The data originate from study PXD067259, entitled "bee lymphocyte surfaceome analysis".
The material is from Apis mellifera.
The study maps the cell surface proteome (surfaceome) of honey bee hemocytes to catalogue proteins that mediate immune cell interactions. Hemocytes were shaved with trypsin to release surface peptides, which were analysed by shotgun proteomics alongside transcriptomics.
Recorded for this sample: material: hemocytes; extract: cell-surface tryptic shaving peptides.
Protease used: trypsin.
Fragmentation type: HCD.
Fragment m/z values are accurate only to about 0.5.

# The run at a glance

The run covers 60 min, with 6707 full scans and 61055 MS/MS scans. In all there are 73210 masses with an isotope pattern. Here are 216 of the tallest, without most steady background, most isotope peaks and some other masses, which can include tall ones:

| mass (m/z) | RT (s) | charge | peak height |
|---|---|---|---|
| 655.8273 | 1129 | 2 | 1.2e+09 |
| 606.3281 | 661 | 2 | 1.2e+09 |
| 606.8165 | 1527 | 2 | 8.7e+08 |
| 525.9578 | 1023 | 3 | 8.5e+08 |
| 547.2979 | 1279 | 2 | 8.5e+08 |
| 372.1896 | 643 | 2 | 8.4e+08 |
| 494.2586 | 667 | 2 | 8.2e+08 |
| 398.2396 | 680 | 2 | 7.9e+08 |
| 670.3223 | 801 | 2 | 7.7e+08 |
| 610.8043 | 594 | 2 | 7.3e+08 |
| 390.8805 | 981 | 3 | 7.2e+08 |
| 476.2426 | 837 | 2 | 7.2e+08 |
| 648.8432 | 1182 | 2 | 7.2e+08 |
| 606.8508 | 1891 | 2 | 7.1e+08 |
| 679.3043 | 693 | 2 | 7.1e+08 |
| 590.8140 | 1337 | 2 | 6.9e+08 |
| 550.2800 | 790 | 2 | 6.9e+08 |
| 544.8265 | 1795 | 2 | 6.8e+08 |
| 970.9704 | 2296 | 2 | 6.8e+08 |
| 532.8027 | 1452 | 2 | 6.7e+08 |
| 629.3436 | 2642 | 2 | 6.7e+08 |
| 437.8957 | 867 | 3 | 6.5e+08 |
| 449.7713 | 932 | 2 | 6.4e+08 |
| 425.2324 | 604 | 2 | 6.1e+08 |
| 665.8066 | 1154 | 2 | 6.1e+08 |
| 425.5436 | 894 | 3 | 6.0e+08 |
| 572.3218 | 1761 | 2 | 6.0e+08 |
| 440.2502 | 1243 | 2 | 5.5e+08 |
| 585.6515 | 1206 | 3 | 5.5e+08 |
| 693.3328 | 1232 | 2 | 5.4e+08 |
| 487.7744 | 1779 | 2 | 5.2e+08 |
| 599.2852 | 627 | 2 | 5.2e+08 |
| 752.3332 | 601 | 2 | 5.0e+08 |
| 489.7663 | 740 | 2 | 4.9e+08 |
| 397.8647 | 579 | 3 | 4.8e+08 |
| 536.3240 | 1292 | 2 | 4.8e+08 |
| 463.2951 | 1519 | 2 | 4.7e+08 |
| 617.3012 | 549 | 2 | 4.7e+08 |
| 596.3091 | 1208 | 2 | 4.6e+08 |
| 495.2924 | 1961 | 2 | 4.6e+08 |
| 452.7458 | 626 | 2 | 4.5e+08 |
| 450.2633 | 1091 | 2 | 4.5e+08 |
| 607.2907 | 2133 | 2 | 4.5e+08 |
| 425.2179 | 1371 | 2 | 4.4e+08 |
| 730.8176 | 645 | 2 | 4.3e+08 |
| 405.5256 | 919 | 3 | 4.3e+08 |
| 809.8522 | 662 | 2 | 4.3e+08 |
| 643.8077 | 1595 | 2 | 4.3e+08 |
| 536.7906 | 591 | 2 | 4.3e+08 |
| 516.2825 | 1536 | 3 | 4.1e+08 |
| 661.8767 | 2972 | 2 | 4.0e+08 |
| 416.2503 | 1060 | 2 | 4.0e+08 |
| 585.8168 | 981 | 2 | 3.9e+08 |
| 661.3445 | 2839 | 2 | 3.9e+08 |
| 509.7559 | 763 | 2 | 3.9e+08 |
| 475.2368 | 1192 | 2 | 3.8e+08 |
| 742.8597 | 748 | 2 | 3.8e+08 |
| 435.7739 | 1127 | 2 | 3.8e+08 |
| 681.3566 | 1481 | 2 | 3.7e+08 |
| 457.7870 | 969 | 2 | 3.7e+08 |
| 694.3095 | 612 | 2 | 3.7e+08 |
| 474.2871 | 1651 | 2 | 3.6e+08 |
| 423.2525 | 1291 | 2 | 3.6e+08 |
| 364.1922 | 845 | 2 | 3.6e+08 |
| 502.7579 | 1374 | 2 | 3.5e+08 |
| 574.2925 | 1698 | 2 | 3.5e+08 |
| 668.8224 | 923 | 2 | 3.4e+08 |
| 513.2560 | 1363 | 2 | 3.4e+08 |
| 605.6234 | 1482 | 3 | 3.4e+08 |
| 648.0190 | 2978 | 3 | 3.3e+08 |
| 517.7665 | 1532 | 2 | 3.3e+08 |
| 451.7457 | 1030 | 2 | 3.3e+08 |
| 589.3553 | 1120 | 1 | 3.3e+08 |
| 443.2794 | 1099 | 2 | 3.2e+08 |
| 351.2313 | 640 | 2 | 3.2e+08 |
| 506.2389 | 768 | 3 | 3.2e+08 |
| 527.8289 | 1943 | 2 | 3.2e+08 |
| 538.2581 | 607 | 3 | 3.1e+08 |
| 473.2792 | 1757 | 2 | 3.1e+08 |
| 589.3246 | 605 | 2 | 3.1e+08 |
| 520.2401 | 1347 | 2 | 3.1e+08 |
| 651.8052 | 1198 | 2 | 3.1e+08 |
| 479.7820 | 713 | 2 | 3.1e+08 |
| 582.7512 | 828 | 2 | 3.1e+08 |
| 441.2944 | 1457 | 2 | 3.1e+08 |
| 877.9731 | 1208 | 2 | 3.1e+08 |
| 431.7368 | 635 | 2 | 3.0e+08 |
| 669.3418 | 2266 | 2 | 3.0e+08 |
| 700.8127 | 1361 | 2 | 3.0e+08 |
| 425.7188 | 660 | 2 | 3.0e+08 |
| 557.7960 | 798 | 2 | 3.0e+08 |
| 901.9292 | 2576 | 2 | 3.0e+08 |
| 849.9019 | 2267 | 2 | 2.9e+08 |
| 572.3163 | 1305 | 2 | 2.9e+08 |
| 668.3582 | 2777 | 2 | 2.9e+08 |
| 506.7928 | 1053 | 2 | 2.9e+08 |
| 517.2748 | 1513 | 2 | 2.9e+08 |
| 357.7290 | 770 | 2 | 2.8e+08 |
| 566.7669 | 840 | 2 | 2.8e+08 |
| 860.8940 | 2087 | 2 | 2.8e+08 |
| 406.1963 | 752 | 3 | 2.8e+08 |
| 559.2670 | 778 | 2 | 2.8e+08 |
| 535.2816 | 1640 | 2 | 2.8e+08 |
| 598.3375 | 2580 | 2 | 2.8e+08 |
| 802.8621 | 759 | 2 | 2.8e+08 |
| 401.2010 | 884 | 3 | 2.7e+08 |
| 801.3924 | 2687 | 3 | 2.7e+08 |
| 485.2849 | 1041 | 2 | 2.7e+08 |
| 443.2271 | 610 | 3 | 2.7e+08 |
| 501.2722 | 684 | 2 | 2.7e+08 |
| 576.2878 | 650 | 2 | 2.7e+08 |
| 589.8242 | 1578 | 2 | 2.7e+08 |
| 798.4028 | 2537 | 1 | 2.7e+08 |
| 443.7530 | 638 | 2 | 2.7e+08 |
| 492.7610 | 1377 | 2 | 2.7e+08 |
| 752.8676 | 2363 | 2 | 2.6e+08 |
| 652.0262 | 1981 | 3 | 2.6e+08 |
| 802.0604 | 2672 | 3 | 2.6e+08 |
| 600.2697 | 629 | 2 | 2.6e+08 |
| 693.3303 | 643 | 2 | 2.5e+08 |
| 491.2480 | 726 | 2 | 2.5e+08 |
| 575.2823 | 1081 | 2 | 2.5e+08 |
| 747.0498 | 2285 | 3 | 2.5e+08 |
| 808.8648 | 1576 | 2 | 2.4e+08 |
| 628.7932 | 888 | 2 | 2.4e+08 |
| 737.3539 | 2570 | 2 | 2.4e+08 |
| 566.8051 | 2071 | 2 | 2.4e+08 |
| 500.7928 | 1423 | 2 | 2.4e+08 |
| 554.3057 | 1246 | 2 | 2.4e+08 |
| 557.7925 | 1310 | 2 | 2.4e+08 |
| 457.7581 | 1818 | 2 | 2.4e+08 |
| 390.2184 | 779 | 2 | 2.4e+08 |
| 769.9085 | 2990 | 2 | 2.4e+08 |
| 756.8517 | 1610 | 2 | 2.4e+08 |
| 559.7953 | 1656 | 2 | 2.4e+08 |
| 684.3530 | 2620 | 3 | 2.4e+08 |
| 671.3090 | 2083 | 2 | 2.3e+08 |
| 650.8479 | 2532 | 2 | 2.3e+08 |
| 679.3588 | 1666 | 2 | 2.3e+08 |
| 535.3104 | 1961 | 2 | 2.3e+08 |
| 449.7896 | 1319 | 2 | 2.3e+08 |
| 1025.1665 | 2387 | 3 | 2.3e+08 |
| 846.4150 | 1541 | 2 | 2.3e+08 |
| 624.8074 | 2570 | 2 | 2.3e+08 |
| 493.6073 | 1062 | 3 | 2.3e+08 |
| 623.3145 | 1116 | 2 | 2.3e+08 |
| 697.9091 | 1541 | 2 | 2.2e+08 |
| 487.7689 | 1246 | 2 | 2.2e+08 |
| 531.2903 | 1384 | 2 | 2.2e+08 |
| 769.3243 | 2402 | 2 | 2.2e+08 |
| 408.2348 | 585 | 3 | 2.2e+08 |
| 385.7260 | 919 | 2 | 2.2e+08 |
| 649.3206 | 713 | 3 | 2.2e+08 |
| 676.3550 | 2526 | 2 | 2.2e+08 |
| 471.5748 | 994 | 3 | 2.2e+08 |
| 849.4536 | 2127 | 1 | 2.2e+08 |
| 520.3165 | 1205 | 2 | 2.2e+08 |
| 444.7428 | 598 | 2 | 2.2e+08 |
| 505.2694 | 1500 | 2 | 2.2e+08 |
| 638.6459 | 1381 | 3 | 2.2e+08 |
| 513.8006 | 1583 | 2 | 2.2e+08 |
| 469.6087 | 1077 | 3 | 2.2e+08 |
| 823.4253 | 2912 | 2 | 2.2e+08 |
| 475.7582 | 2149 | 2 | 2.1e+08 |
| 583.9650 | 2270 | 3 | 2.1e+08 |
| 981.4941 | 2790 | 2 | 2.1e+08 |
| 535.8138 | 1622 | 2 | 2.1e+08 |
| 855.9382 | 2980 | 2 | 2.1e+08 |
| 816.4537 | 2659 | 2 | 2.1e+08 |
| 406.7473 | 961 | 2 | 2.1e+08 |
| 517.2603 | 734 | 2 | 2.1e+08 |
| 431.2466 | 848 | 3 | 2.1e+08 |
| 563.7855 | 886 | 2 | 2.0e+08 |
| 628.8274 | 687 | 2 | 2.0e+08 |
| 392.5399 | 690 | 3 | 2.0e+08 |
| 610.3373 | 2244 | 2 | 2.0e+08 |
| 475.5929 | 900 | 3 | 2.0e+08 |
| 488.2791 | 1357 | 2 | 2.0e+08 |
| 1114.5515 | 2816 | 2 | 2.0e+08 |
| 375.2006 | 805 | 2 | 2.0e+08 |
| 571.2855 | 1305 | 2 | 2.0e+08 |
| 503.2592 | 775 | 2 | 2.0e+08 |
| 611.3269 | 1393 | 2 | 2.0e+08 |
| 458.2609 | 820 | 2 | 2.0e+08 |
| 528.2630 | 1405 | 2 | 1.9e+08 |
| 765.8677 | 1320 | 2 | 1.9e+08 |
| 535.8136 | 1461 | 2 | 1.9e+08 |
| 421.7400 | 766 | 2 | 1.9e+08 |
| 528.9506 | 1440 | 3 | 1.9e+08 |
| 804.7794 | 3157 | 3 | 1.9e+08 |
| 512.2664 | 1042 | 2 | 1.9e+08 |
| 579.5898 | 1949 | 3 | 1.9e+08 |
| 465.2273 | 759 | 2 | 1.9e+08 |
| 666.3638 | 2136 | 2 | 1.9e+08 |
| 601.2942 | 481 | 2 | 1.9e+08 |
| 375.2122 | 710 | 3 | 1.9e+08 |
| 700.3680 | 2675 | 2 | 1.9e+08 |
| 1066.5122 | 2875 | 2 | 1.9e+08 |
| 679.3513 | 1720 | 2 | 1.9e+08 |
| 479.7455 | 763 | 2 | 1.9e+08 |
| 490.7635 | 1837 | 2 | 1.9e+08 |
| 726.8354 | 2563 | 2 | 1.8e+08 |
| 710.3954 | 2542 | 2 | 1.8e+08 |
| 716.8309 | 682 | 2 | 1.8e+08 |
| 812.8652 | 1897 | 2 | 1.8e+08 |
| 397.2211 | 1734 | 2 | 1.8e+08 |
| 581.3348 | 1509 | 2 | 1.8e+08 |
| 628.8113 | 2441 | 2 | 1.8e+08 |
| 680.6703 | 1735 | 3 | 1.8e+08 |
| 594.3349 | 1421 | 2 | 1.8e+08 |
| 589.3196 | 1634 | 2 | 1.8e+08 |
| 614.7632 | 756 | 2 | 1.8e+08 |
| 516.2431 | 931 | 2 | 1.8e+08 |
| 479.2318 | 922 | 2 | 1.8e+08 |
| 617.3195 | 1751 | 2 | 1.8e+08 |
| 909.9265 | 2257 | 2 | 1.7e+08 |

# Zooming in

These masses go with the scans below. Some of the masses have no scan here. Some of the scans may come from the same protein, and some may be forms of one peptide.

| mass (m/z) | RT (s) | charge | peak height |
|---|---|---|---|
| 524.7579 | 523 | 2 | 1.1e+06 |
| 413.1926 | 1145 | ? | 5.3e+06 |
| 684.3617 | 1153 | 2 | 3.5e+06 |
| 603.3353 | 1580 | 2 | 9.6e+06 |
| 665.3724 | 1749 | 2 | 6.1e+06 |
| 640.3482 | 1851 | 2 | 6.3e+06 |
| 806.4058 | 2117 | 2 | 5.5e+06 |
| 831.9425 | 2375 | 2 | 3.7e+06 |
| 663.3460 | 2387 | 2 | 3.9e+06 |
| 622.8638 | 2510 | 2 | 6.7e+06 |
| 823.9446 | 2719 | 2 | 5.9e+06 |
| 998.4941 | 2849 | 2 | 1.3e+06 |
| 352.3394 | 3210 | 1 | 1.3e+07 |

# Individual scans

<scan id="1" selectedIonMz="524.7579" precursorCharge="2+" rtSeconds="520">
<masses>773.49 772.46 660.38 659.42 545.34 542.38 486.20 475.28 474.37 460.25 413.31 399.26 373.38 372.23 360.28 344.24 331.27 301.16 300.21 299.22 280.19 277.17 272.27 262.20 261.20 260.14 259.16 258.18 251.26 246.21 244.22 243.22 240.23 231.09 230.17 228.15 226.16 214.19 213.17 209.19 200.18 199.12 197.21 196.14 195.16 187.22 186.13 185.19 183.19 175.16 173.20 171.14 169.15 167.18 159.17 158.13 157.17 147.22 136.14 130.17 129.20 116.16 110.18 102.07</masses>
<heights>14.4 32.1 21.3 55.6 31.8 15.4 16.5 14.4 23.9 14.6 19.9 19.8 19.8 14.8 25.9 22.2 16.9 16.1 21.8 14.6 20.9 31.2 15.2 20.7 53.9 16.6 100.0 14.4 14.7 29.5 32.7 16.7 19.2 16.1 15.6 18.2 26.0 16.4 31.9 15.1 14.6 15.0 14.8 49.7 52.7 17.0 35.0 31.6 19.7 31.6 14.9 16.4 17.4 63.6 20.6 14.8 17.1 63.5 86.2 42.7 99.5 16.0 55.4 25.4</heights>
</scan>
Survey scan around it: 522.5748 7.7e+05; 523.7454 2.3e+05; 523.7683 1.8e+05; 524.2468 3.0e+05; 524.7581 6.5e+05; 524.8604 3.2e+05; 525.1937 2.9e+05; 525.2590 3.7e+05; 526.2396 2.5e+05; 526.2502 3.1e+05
Peptide candidates:
  EM[Oxidation]INANVNK (prob. 99%)
Protein: (3R)-3-hydroxyacyl-CoA dehydrogenase (LOC552493, A0A7M7GJY4)
Fragment ions:
mz,ion
147.22,y(1)
261.20,y(2)
360.28,y(3)
474.37,y(4)
545.34,y(5)
659.42,y(6)
772.46,y(7)
460.25,y(8)++
277.17,b(2)
129.20,y(1)-H2O
243.22,y(2)-H2O
259.16,b(2)-H2O
372.23,b(3)-H2O
486.20,b(4)-H2O
102.07,a(1)
660.38,y(6) isotope
773.49,y(7) isotope

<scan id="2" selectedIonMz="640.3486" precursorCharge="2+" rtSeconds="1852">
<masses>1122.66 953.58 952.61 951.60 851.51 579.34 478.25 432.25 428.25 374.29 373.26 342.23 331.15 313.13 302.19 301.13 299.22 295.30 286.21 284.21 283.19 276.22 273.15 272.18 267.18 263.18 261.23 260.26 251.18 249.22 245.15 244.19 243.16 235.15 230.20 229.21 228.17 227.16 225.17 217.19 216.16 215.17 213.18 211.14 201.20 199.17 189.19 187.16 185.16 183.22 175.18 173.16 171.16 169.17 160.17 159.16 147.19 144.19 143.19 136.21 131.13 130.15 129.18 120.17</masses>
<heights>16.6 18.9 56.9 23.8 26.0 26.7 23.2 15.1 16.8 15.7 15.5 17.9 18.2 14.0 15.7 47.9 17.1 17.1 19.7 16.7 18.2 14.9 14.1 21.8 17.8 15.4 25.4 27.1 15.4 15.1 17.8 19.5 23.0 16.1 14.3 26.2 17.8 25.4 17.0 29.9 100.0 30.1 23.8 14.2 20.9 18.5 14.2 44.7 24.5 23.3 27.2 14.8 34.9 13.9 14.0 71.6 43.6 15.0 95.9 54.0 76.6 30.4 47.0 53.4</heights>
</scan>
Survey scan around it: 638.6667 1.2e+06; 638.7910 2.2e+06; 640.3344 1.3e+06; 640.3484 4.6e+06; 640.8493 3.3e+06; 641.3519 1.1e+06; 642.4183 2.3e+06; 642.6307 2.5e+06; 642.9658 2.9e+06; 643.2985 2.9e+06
Peptide candidates:
  SAGITSDQFILK (prob. 99%)
Protein: (3R)-3-hydroxyacyl-CoA dehydrogenase (LOC552493, A0A7M7GJY4)
Fragment ions:
mz,ion
147.19,y(1)
260.26,y(2)
373.26,y(3)
951.60,y(8)
159.16,b(2)
216.16,b(3)
129.18,y(1)-H2O
131.13,a(2)
120.17,immonium F

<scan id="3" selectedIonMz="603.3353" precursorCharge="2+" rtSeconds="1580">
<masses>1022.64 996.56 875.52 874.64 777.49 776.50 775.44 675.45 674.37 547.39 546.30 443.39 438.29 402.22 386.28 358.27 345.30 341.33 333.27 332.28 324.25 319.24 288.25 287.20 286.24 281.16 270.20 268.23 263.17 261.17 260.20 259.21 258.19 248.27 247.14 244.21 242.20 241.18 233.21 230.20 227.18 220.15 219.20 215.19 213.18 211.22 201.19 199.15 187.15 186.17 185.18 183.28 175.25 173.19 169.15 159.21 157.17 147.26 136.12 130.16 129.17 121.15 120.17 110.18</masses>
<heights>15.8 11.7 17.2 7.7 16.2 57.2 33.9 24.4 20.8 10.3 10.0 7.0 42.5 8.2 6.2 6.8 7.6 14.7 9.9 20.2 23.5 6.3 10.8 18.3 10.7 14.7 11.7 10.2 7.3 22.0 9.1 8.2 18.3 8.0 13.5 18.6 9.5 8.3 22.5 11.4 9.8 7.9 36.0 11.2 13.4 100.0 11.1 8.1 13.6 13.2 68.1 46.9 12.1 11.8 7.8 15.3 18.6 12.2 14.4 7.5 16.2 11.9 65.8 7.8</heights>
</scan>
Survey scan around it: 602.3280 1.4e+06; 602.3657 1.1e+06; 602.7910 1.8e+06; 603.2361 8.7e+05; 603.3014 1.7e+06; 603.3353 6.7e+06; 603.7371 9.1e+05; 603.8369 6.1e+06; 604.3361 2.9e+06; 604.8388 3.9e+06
Peptide candidates:
  IAFVTGAGSGIGR (prob. 99%)
Protein: (3R)-3-hydroxyacyl-CoA dehydrogenase (LOC552493, A0A7M7GJY4)
Fragment ions:
mz,ion
175.25,y(1)
345.30,y(3)
402.22,y(4)
546.30,y(6)
674.37,y(8)
775.44,y(9)
874.64,y(10)
185.18,b(2)
332.28,b(3)
215.19,y(2)-NH3
157.17,a(2) or y(1)-H2O
120.17,immonium F

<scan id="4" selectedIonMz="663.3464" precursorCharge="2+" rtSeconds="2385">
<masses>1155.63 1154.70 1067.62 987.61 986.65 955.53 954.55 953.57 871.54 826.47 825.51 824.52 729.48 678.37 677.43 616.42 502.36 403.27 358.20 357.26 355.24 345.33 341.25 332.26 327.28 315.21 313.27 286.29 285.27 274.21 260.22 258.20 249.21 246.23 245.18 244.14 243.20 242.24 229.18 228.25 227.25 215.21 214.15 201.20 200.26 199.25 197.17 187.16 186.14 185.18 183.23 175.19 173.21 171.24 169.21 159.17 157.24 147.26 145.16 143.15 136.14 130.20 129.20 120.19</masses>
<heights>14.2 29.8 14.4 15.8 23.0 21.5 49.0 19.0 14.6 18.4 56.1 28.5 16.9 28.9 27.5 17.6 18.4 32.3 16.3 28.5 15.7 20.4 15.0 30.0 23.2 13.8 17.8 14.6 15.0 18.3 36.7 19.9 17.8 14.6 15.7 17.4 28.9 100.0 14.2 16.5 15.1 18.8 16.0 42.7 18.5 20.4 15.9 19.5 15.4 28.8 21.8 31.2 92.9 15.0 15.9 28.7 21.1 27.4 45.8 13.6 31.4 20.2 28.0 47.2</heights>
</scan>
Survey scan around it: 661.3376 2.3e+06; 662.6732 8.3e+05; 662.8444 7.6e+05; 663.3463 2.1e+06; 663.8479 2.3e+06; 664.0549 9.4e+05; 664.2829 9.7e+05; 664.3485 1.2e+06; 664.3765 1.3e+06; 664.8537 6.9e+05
Peptide candidates:
  TASLEFGQFGIR (prob. 99%)
Protein: (3R)-3-hydroxyacyl-CoA dehydrogenase (LOC552493, A0A7M7GJY4)
Fragment ions:
mz,ion
175.19,y(1)
345.33,y(3)
677.43,y(6)
824.52,y(7)
953.57,y(8)
173.21,b(2)
260.22,b(3)
502.36,b(5)
157.24,y(1)-H2O
327.28,y(3)-H2O
242.24,b(3)-H2O
355.24,b(4)-H2O
145.16,a(2)
678.37,a(7)
120.19,immonium F

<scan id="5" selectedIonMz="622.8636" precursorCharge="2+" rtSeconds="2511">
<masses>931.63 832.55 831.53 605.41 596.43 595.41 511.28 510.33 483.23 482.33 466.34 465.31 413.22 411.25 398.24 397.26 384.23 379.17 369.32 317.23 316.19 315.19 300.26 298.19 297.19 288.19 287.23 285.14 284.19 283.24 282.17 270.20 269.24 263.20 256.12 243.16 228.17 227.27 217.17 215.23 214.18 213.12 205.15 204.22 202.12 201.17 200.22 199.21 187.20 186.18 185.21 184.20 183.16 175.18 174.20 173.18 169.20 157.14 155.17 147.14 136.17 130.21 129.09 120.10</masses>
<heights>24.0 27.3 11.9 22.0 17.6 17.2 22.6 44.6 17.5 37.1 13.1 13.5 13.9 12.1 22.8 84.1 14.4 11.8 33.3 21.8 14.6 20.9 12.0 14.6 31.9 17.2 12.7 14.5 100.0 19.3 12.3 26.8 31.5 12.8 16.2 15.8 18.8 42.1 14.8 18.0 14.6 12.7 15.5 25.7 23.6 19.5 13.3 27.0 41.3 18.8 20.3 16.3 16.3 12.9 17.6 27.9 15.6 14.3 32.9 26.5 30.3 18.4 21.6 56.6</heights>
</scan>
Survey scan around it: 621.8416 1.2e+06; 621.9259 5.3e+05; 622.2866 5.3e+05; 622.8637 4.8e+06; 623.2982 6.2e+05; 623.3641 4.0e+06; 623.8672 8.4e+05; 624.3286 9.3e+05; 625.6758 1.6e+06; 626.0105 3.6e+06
Peptide candidates:
  GGSIVNISSIIGK (prob. 99%)
Protein: (3R)-3-hydroxyacyl-CoA dehydrogenase (LOC552493, A0A7M7GJY4)
Fragment ions:
mz,ion
147.14,y(1)
204.22,y(2)
317.23,y(3)
831.53,y(8)
202.12,b(3)
315.19,b(4)
129.09,y(1)-H2O
300.26,y(3)-NH3
184.20,b(3)-H2O
297.19,b(4)-H2O
510.33,b(6)-H2O
287.23,a(4)

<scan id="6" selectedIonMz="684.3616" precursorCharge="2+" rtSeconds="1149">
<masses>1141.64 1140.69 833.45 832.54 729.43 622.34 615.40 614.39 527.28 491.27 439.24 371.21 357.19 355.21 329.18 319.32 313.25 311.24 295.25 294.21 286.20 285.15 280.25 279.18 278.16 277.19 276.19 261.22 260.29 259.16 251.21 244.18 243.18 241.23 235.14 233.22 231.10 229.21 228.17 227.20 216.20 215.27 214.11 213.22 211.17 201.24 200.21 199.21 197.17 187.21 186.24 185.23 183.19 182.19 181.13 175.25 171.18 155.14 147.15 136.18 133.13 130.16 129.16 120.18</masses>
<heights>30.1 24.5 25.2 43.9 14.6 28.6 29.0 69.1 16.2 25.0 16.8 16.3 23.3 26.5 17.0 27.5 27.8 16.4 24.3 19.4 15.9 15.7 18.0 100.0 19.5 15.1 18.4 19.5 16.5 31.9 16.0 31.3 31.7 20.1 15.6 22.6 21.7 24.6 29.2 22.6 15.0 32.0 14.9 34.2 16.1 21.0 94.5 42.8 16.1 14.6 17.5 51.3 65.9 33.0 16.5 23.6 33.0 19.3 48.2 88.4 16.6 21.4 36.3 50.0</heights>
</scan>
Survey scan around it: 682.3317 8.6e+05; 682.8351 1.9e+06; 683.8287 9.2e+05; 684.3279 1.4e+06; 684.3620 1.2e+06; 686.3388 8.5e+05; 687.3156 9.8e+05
Peptide candidates:
  QVPTNVDPEQIK (prob. 70%)
Protein: Mitochondrial import inner membrane translocase subunit (725240, A0A7M7FYE4), if the peptide is right
Fragment ions:
mz,ion
147.15,y(1)
614.39,y(5)
729.43,y(6)
1140.69,y(10)
228.17,b(2)
129.16,y(1)-H2O
371.21,y(3)-NH3
211.17,b(2)-NH3
622.34,b(6)-NH3
200.21,a(2)
615.40,y(5) isotope

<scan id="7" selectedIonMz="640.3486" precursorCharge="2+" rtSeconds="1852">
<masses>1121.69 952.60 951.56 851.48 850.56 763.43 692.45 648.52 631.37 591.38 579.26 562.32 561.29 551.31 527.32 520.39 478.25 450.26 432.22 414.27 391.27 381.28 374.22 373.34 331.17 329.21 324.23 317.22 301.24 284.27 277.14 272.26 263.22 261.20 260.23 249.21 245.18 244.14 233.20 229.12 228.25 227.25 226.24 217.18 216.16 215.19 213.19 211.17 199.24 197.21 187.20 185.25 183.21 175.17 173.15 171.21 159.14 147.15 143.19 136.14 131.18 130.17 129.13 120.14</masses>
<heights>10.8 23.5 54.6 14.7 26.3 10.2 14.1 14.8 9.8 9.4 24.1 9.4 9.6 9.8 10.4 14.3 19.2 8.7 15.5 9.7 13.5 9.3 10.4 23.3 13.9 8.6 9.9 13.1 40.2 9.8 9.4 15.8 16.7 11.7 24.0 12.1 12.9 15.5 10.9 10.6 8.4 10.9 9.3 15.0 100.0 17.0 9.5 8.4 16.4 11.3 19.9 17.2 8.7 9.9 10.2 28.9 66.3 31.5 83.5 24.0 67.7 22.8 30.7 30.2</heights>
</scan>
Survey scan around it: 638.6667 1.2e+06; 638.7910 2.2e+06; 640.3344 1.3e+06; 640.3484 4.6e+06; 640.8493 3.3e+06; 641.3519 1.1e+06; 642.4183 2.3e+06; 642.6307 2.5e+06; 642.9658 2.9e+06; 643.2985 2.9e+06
Same precursor as scan 2 and at about the same time. Recurring here: that scan's b(2), b(3), y(1), y(2), y(3) and y(8).
Peptide candidates:
  SAGITSDQFILK (prob. 99%)
Protein: (3R)-3-hydroxyacyl-CoA dehydrogenase (LOC552493, A0A7M7GJY4)
Fragment ions:
mz,ion
147.15,y(1)
260.23,y(2)
373.34,y(3)
520.39,y(4)
648.52,y(5)
763.43,y(6)
850.56,y(7)
951.56,y(8)
1121.69,y(10)
159.14,b(2)
216.16,b(3)
329.21,b(4)
129.13,y(1)-H2O
131.18,a(2)
301.24,a(4)
631.37,precursor-H2O++
120.14,immonium F
851.48,y(7) isotope
952.60,y(8) isotope

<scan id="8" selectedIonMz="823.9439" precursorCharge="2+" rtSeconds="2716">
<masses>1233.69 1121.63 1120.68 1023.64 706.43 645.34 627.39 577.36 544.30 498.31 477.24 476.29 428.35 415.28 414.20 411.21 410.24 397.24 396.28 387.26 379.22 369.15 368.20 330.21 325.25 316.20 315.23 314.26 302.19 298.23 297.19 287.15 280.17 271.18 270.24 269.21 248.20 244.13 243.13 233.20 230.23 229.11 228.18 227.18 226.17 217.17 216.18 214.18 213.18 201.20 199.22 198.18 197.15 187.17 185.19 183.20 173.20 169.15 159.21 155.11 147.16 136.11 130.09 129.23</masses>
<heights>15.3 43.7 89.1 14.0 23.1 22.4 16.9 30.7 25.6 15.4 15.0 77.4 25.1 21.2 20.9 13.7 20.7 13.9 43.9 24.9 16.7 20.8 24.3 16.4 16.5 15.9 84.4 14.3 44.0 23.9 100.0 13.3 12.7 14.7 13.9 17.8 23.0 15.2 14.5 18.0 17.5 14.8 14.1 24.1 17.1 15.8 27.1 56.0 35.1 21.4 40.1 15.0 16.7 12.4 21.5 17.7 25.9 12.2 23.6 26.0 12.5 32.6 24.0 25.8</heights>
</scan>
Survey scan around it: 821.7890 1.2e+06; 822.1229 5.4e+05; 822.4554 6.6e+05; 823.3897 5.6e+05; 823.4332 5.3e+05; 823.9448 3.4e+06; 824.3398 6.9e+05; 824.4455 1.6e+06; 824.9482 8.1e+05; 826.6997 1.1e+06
Peptide candidates:
  VNTVLPGFIETPMTK (prob. 99%)
Protein: (3R)-3-hydroxyacyl-CoA dehydrogenase (LOC552493, A0A7M7GJY4)
Fragment ions:
mz,ion
147.16,y(1)
248.20,y(2)
379.22,y(3)
476.29,y(4)
577.36,y(5)
706.43,y(6)
410.24,y(7)++
1023.64,y(9)
1120.68,y(10)
1233.69,y(11)
214.18,b(2)
315.23,b(3)
414.20,b(4)
129.23,y(1)-H2O
230.23,y(2)-H2O
197.15,b(2)-NH3
297.19,b(3)-H2O
396.28,b(4)-H2O
287.15,a(3)
477.24,y(4) isotope
1121.63,y(10) isotope

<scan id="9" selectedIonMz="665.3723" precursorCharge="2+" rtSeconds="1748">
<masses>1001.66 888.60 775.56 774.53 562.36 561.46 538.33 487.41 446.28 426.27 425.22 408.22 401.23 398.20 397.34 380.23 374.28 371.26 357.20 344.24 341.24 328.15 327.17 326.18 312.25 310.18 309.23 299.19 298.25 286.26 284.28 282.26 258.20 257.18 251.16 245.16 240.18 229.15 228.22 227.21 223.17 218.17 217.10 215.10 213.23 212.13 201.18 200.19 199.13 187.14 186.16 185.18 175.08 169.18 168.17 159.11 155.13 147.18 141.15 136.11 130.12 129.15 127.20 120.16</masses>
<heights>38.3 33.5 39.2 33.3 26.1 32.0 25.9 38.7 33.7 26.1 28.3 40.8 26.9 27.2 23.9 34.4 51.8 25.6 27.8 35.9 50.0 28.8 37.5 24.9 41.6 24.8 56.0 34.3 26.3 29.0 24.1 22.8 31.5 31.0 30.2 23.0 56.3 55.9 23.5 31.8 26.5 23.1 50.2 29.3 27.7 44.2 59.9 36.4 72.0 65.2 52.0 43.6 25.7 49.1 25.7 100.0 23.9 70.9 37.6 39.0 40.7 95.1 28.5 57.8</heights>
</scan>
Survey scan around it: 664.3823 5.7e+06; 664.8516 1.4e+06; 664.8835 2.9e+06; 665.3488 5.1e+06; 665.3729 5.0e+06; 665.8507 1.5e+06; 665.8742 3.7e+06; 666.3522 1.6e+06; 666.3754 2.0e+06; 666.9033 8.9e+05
Peptide candidates:
  QGASVIATDINLK (prob. 99%)
Protein: (3R)-3-hydroxyacyl-CoA dehydrogenase (LOC552493, A0A7M7GJY4)
Fragment ions:
mz,ion
147.18,y(1)
374.28,y(3)
487.41,y(4)
774.53,y(7)
186.16,b(2)
257.18,b(3)
344.24,b(4)
129.15,y(1)-H2O
357.20,y(3)-NH3
168.17,b(2)-H2O
240.18,b(3)-NH3
326.18,b(4)-H2O
327.17,b(4)-NH3
425.22,b(5)-H2O
538.33,b(6)-H2O
229.15,a(3)

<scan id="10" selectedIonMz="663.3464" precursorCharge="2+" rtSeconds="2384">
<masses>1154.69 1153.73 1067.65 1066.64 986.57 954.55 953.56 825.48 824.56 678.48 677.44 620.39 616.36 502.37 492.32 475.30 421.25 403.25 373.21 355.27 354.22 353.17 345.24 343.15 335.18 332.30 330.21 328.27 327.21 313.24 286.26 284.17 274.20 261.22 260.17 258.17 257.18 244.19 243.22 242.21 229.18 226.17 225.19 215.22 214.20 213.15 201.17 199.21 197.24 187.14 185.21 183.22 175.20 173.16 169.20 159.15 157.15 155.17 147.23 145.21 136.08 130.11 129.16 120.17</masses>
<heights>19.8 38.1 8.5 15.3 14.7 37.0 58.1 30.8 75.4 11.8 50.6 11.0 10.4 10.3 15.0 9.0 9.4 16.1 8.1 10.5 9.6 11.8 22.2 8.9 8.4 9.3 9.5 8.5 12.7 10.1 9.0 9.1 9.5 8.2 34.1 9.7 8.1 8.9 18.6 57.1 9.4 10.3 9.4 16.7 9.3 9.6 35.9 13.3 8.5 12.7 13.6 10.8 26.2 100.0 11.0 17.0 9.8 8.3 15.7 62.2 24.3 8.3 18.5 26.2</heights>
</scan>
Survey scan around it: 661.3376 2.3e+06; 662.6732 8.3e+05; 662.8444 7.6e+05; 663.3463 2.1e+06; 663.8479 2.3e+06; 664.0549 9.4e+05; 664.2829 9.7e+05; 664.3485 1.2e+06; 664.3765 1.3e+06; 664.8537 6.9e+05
The same precursor as scan 4 and at about the same time. Shared peaks include scan 4's b(2), b(3), b(5), y(1), y(3), y(6), y(7) and y(8).
Peptide candidates:
  TASLEFGQFGIR (prob. 99%)
Protein: (3R)-3-hydroxyacyl-CoA dehydrogenase (LOC552493, A0A7M7GJY4)
Fragment ions:
mz,ion
175.20,y(1)
345.24,y(3)
492.32,y(4)
620.39,y(5)
677.44,y(6)
824.56,y(7)
953.56,y(8)
1066.64,y(9)
1153.73,y(10)
173.16,b(2)
260.17,b(3)
373.21,b(4)
502.37,b(5)
157.15,y(1)-H2O
327.21,y(3)-H2O
475.30,y(4)-NH3
155.17,b(2)-H2O
242.21,b(3)-H2O
355.27,b(4)-H2O
145.21,a(2)
120.17,immonium F
678.48,y(6) isotope
825.48,y(7) isotope
954.55,y(8) isotope
1067.65,y(9) isotope
1154.69,y(10) isotope

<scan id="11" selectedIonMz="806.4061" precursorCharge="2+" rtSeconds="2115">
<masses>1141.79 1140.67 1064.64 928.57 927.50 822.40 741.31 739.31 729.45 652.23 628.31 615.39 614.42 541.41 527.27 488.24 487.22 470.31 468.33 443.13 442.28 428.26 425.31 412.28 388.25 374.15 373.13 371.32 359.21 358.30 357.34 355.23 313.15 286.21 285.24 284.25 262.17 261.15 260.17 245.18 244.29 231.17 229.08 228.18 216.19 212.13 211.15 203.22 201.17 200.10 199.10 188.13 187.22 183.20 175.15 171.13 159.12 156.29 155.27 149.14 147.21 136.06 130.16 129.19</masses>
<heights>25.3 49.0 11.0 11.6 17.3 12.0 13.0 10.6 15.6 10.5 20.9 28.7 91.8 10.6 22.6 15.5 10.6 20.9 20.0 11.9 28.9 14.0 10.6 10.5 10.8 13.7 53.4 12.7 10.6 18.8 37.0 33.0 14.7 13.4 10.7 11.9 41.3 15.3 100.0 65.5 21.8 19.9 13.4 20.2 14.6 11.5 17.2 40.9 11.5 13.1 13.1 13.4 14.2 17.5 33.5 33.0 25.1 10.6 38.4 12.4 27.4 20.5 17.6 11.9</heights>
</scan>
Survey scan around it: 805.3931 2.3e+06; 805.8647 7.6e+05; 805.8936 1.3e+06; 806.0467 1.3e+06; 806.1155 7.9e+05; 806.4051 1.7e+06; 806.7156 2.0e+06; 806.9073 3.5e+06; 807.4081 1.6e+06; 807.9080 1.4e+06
Peptide candidates:
  [Acetyl]-AMQVPTNVDPEQIK (prob. 99%)
Protein: Mitochondrial import inner membrane translocase subunit (725240, A0A7M7FYE4)
Fragment ions:
mz,ion
147.21,y(1)
260.17,y(2)
388.25,y(3)
614.42,y(5)
729.45,y(6)
1140.67,y(10)
245.18,b(2)
373.13,b(3)
129.19,y(1)-H2O
130.16,y(1)-NH3
371.32,y(3)-NH3
355.23,b(3)-H2O
541.41,a(5)
374.15,b(3) isotope
615.39,y(5) isotope
1141.79,y(10) isotope

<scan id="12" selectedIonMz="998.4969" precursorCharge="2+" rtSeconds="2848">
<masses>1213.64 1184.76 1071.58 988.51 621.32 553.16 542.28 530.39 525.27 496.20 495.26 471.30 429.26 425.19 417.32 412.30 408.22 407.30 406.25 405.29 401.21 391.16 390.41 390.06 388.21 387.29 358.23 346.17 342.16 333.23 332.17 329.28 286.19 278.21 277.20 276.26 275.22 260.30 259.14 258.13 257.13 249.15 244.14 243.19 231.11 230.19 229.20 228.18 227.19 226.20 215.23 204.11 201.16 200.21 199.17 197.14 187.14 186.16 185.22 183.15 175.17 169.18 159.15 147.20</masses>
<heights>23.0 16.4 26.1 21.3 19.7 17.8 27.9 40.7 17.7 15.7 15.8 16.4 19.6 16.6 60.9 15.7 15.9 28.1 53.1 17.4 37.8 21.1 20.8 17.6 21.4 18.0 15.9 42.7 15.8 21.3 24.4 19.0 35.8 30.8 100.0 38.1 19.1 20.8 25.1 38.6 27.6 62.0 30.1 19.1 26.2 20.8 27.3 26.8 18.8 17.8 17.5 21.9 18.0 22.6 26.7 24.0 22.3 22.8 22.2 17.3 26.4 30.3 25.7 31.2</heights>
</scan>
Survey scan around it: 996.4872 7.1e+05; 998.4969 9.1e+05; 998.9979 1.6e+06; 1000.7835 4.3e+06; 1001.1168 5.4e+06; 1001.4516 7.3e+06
Peptide candidates:
  FEEFQMLANENILAAQK (prob. 99%)
Protein: Mitochondrial import inner membrane translocase subunit (725240, A0A7M7FYE4)
Fragment ions:
mz,ion
147.20,y(1)
275.22,y(2)
346.17,y(3)
417.32,y(4)
530.39,y(5)
1071.58,y(10)
1184.76,y(11)
277.20,b(2)
406.25,b(3)
553.16,b(4)
329.28,y(3)-NH3
388.21,b(3)-H2O
249.15,a(2)
525.27,a(4)

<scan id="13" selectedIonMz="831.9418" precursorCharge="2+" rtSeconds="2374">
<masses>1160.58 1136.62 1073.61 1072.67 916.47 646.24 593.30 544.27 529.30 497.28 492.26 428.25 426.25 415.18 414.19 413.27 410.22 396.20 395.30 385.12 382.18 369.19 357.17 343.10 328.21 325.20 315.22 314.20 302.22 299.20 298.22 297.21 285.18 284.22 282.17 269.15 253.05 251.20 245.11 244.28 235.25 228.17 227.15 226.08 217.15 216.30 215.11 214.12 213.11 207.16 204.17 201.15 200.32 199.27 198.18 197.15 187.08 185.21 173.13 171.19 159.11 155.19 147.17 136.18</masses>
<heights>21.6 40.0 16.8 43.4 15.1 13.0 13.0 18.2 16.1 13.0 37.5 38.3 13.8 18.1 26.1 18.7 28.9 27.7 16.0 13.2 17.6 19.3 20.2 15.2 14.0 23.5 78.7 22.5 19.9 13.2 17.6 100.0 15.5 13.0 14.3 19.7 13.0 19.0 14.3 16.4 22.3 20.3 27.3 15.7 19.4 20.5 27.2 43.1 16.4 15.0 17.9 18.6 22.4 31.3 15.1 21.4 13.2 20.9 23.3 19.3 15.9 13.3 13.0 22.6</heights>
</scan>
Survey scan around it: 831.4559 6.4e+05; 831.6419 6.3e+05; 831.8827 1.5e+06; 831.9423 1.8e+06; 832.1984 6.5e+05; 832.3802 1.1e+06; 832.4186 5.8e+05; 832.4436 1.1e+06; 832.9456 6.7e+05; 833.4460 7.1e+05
Compared with scan 8, this peptide measures about 16.00 Da heavier. Shared peaks include scan 8's b(2), b(3), b(4) and y(1). Shifted by that mass: scan 8's y(3) to 395.30, y(4) to 492.26, y(5) to 593.30, y(10) to 1136.62.
Peptide candidates:
  VNTVLPGFIETPM[Oxidation]TK (prob. 99%)
Protein: (3R)-3-hydroxyacyl-CoA dehydrogenase (LOC552493, A0A7M7GJY4)
Fragment ions:
mz,ion
147.17,y(1)
395.30,y(3)
492.26,y(4)
593.30,y(5)
1136.62,y(10)
214.12,b(2)
315.22,b(3)
414.19,b(4)
197.15,b(2)-NH3
297.21,b(3)-H2O
396.20,b(4)-H2O

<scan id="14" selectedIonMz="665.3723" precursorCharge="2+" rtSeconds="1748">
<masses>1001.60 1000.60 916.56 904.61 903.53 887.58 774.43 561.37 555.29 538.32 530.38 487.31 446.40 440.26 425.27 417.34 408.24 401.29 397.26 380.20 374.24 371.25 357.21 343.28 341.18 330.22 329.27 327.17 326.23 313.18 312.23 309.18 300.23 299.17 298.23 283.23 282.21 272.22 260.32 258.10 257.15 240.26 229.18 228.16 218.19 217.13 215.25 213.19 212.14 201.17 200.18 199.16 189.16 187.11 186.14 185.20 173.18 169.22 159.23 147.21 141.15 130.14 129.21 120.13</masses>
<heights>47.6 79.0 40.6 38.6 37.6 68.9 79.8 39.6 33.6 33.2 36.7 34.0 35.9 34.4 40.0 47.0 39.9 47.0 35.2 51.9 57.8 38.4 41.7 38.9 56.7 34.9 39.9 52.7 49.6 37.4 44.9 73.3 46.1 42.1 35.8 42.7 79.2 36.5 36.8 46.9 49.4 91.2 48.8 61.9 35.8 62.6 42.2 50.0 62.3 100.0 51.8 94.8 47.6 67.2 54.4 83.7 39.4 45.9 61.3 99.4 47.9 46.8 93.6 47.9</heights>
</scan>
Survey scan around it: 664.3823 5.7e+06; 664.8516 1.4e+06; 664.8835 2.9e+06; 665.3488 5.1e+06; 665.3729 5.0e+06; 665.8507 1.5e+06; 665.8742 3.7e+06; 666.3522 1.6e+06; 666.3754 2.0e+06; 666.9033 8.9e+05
Same precursor as scan 9 and at about the same time. Shared peaks include scan 9's b(3), y(1), y(3), y(4) and y(7).
Peptide candidates:
  QGASVIATDINLK (prob. 99%)
Protein: (3R)-3-hydroxyacyl-CoA dehydrogenase (LOC552493, A0A7M7GJY4)
Fragment ions:
mz,ion
147.21,y(1)
260.32,y(2)
374.24,y(3)
487.31,y(4)
774.43,y(7)
887.58,y(8)
257.15,b(3)
326.23,b(4)-H2O
327.17,b(4)-NH3
425.27,b(5)-H2O

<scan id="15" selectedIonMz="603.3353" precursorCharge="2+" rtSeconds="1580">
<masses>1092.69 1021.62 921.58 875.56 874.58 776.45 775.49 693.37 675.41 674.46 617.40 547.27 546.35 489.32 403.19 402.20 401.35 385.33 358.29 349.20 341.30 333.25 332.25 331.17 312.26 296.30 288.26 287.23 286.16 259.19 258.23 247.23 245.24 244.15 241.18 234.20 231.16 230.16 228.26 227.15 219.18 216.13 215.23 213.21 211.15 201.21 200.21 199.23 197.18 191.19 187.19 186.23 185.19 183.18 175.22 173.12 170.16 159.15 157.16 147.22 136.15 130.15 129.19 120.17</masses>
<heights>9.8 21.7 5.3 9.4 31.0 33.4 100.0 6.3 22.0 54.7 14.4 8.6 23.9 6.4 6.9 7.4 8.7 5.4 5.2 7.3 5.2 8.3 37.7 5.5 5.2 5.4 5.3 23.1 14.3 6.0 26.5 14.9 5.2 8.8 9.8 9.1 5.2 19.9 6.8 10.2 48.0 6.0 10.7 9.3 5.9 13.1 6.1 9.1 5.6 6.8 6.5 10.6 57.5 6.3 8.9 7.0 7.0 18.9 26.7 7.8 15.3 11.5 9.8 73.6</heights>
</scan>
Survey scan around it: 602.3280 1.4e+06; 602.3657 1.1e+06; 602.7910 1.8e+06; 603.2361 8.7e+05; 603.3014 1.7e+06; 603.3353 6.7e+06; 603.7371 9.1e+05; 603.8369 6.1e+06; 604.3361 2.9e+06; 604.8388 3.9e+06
Same precursor as scan 3 and at about the same time. Recurring here: that scan's b(2), b(3), y(1), y(6), y(8), y(9) and y(10).
Peptide candidates:
  IAFVTGAGSGIGR (prob. 99%)
Protein: (3R)-3-hydroxyacyl-CoA dehydrogenase (LOC552493, A0A7M7GJY4)
Fragment ions:
mz,ion
175.22,y(1)
489.32,y(5)
546.35,y(6)
617.40,y(7)
674.46,y(8)
775.49,y(9)
874.58,y(10)
1021.62,y(11)
1092.69,y(12)
185.19,b(2)
332.25,b(3)
215.23,y(2)-NH3
385.33,y(4)-NH3
157.16,a(2) or y(1)-H2O
120.17,immonium F
547.27,y(6) isotope
675.41,y(8) isotope
776.45,y(9) isotope
875.56,y(10) isotope

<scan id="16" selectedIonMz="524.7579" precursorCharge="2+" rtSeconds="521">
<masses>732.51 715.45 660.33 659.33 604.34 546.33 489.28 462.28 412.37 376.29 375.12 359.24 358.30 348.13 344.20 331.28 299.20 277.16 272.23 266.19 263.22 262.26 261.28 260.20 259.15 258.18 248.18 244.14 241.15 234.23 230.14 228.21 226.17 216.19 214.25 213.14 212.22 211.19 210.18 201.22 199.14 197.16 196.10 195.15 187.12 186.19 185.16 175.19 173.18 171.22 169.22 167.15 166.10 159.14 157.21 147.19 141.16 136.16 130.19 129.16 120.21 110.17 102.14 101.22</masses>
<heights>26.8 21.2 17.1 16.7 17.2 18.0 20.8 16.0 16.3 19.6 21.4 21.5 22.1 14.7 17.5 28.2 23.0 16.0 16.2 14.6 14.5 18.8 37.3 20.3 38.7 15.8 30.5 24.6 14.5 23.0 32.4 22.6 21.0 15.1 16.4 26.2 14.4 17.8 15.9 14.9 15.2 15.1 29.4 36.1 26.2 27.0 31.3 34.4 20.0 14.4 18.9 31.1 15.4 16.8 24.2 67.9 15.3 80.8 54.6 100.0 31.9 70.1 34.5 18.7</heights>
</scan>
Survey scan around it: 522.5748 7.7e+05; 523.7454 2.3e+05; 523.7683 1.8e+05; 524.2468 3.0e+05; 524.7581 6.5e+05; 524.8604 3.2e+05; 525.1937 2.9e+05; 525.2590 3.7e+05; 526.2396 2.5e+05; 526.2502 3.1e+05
The same precursor as scan 1 and at about the same time. The peaks in common include scan 1's b(2), y(1), y(2) and y(6).
Peptide candidates:
  EM[Oxidation]INANVNK (prob. 90%)
Protein: (3R)-3-hydroxyacyl-CoA dehydrogenase (LOC552493, A0A7M7GJY4)
Fragment ions:
mz,ion
147.19,y(1)
261.28,y(2)
659.33,y(6)
277.16,b(2)
129.16,y(1)-H2O
244.14,y(2)-NH3
259.15,b(2)-H2O
102.14,a(1)

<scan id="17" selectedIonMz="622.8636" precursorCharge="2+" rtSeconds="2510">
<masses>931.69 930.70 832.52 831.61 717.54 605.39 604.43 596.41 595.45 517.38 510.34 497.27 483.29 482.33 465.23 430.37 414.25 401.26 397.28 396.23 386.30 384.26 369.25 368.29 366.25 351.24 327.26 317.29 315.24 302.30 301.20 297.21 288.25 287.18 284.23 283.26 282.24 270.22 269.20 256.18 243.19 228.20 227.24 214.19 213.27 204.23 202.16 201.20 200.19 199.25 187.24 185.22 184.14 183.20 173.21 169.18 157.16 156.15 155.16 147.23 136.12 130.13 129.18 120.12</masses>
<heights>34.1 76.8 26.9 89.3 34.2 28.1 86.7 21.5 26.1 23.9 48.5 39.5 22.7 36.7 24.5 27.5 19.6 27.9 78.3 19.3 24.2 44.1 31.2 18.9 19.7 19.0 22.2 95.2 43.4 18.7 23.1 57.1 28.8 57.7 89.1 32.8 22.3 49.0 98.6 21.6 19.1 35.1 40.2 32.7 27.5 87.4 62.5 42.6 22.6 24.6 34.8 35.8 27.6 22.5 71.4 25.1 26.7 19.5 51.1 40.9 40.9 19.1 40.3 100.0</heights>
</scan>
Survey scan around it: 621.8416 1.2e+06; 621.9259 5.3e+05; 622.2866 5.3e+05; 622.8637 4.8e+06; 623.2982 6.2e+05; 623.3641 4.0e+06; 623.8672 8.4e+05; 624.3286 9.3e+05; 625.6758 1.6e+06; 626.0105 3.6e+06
Same precursor as scan 5 and at about the same time. Shared peaks include scan 5's b(3), b(4), y(1), y(2), y(3) and y(8).
Peptide candidates:
  GGSIVNISSIIGK (prob. 99%)
Protein: (3R)-3-hydroxyacyl-CoA dehydrogenase (LOC552493, A0A7M7GJY4)
Fragment ions:
mz,ion
147.23,y(1)
204.23,y(2)
317.29,y(3)
430.37,y(4)
517.38,y(5)
604.43,y(6)
717.54,y(7)
831.61,y(8)
930.70,y(9)
202.16,b(3)
315.24,b(4)
414.25,b(5)
129.18,y(1)-H2O
184.14,b(3)-H2O
297.21,b(4)-H2O
396.23,b(5)-H2O
510.34,b(6)-H2O
386.30,a(5)
605.39,y(6) isotope
832.52,y(8) isotope
931.69,y(9) isotope

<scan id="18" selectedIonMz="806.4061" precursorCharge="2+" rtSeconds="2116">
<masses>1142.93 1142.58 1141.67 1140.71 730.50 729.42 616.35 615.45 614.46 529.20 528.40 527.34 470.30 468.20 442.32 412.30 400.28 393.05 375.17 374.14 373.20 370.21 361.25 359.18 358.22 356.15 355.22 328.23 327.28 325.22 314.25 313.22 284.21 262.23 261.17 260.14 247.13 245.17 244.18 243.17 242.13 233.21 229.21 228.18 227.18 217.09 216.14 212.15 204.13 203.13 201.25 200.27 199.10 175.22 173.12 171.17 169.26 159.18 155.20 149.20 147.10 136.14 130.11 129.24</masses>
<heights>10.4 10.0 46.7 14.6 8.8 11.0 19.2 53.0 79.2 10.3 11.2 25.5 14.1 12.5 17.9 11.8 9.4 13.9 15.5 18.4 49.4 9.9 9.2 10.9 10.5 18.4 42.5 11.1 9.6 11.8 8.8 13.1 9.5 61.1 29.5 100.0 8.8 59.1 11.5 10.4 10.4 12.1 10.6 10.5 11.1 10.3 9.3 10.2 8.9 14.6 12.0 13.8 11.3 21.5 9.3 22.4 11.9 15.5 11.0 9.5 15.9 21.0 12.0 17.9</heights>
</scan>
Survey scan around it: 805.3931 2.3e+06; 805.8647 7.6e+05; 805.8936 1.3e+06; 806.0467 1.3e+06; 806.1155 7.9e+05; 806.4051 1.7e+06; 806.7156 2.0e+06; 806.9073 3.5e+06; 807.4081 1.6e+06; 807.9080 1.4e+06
The same precursor as scan 11 and at about the same time. Shared peaks include that scan's b(2), b(3), y(1), y(2), y(5), y(6) and y(10).
Peptide candidates:
  [Acetyl]-AMQVPTNVDPEQIK (prob. 99%)
Protein: Mitochondrial import inner membrane translocase subunit (725240, A0A7M7FYE4)
Fragment ions:
mz,ion
147.10,y(1)
260.14,y(2)
614.46,y(5)
729.42,y(6)
1140.71,y(10)
245.17,b(2)
373.20,b(3)
129.24,y(1)-H2O
243.17,y(2)-NH3
370.21,y(3)-H2O
227.18,b(2)-H2O
355.22,b(3)-H2O
217.09,a(2)

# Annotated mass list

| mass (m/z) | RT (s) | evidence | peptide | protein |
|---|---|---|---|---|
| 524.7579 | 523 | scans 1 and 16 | EM[Oxidation]INANVNK | (3R)-3-hydroxyacyl-CoA dehydrogenase (A0A7M7GJY4) |
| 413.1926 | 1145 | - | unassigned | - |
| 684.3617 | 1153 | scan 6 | QVPTNVDPEQIK (uncertain) | Mitochondrial import inner membrane translocase subunit (A0A7M7FYE4), if the peptide is right |
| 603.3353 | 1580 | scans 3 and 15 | IAFVTGAGSGIGR | (3R)-3-hydroxyacyl-CoA dehydrogenase (A0A7M7GJY4) |
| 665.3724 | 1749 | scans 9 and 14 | QGASVIATDINLK | (3R)-3-hydroxyacyl-CoA dehydrogenase (A0A7M7GJY4) |
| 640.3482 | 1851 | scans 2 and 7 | SAGITSDQFILK | (3R)-3-hydroxyacyl-CoA dehydrogenase (A0A7M7GJY4) |
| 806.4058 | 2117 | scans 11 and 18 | [Acetyl]-AMQVPTNVDPEQIK | Mitochondrial import inner membrane translocase subunit (A0A7M7FYE4) |
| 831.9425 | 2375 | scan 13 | VNTVLPGFIETPM[Oxidation]TK | (3R)-3-hydroxyacyl-CoA dehydrogenase (A0A7M7GJY4) |
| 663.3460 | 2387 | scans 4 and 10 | TASLEFGQFGIR | (3R)-3-hydroxyacyl-CoA dehydrogenase (A0A7M7GJY4) |
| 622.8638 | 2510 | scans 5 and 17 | GGSIVNISSIIGK | (3R)-3-hydroxyacyl-CoA dehydrogenase (A0A7M7GJY4) |
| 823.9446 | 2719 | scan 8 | VNTVLPGFIETPMTK | (3R)-3-hydroxyacyl-CoA dehydrogenase (A0A7M7GJY4) |
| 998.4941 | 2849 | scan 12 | FEEFQMLANENILAAQK | Mitochondrial import inner membrane translocase subunit (A0A7M7FYE4) |
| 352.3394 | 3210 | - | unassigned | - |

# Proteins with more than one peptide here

- Scans 1, 2, 3, 4, 5, 7, 8, 9, 10, 13, 14, 15, 16 and 17: 7 peptides of (3R)-3-hydroxyacyl-CoA dehydrogenase (LOC552493, A0A7M7GJY4). These scans cover residues 6-18, 27-39, 87-98, 125-146 and 168-194 of its 246 residues.
- Scans 11, 12 and 18: 2 peptides of Mitochondrial import inner membrane translocase subunit (725240, A0A7M7FYE4). These scans cover residues 2-15 and 70-86 of its 93 residues. Scan 6 may belong here too.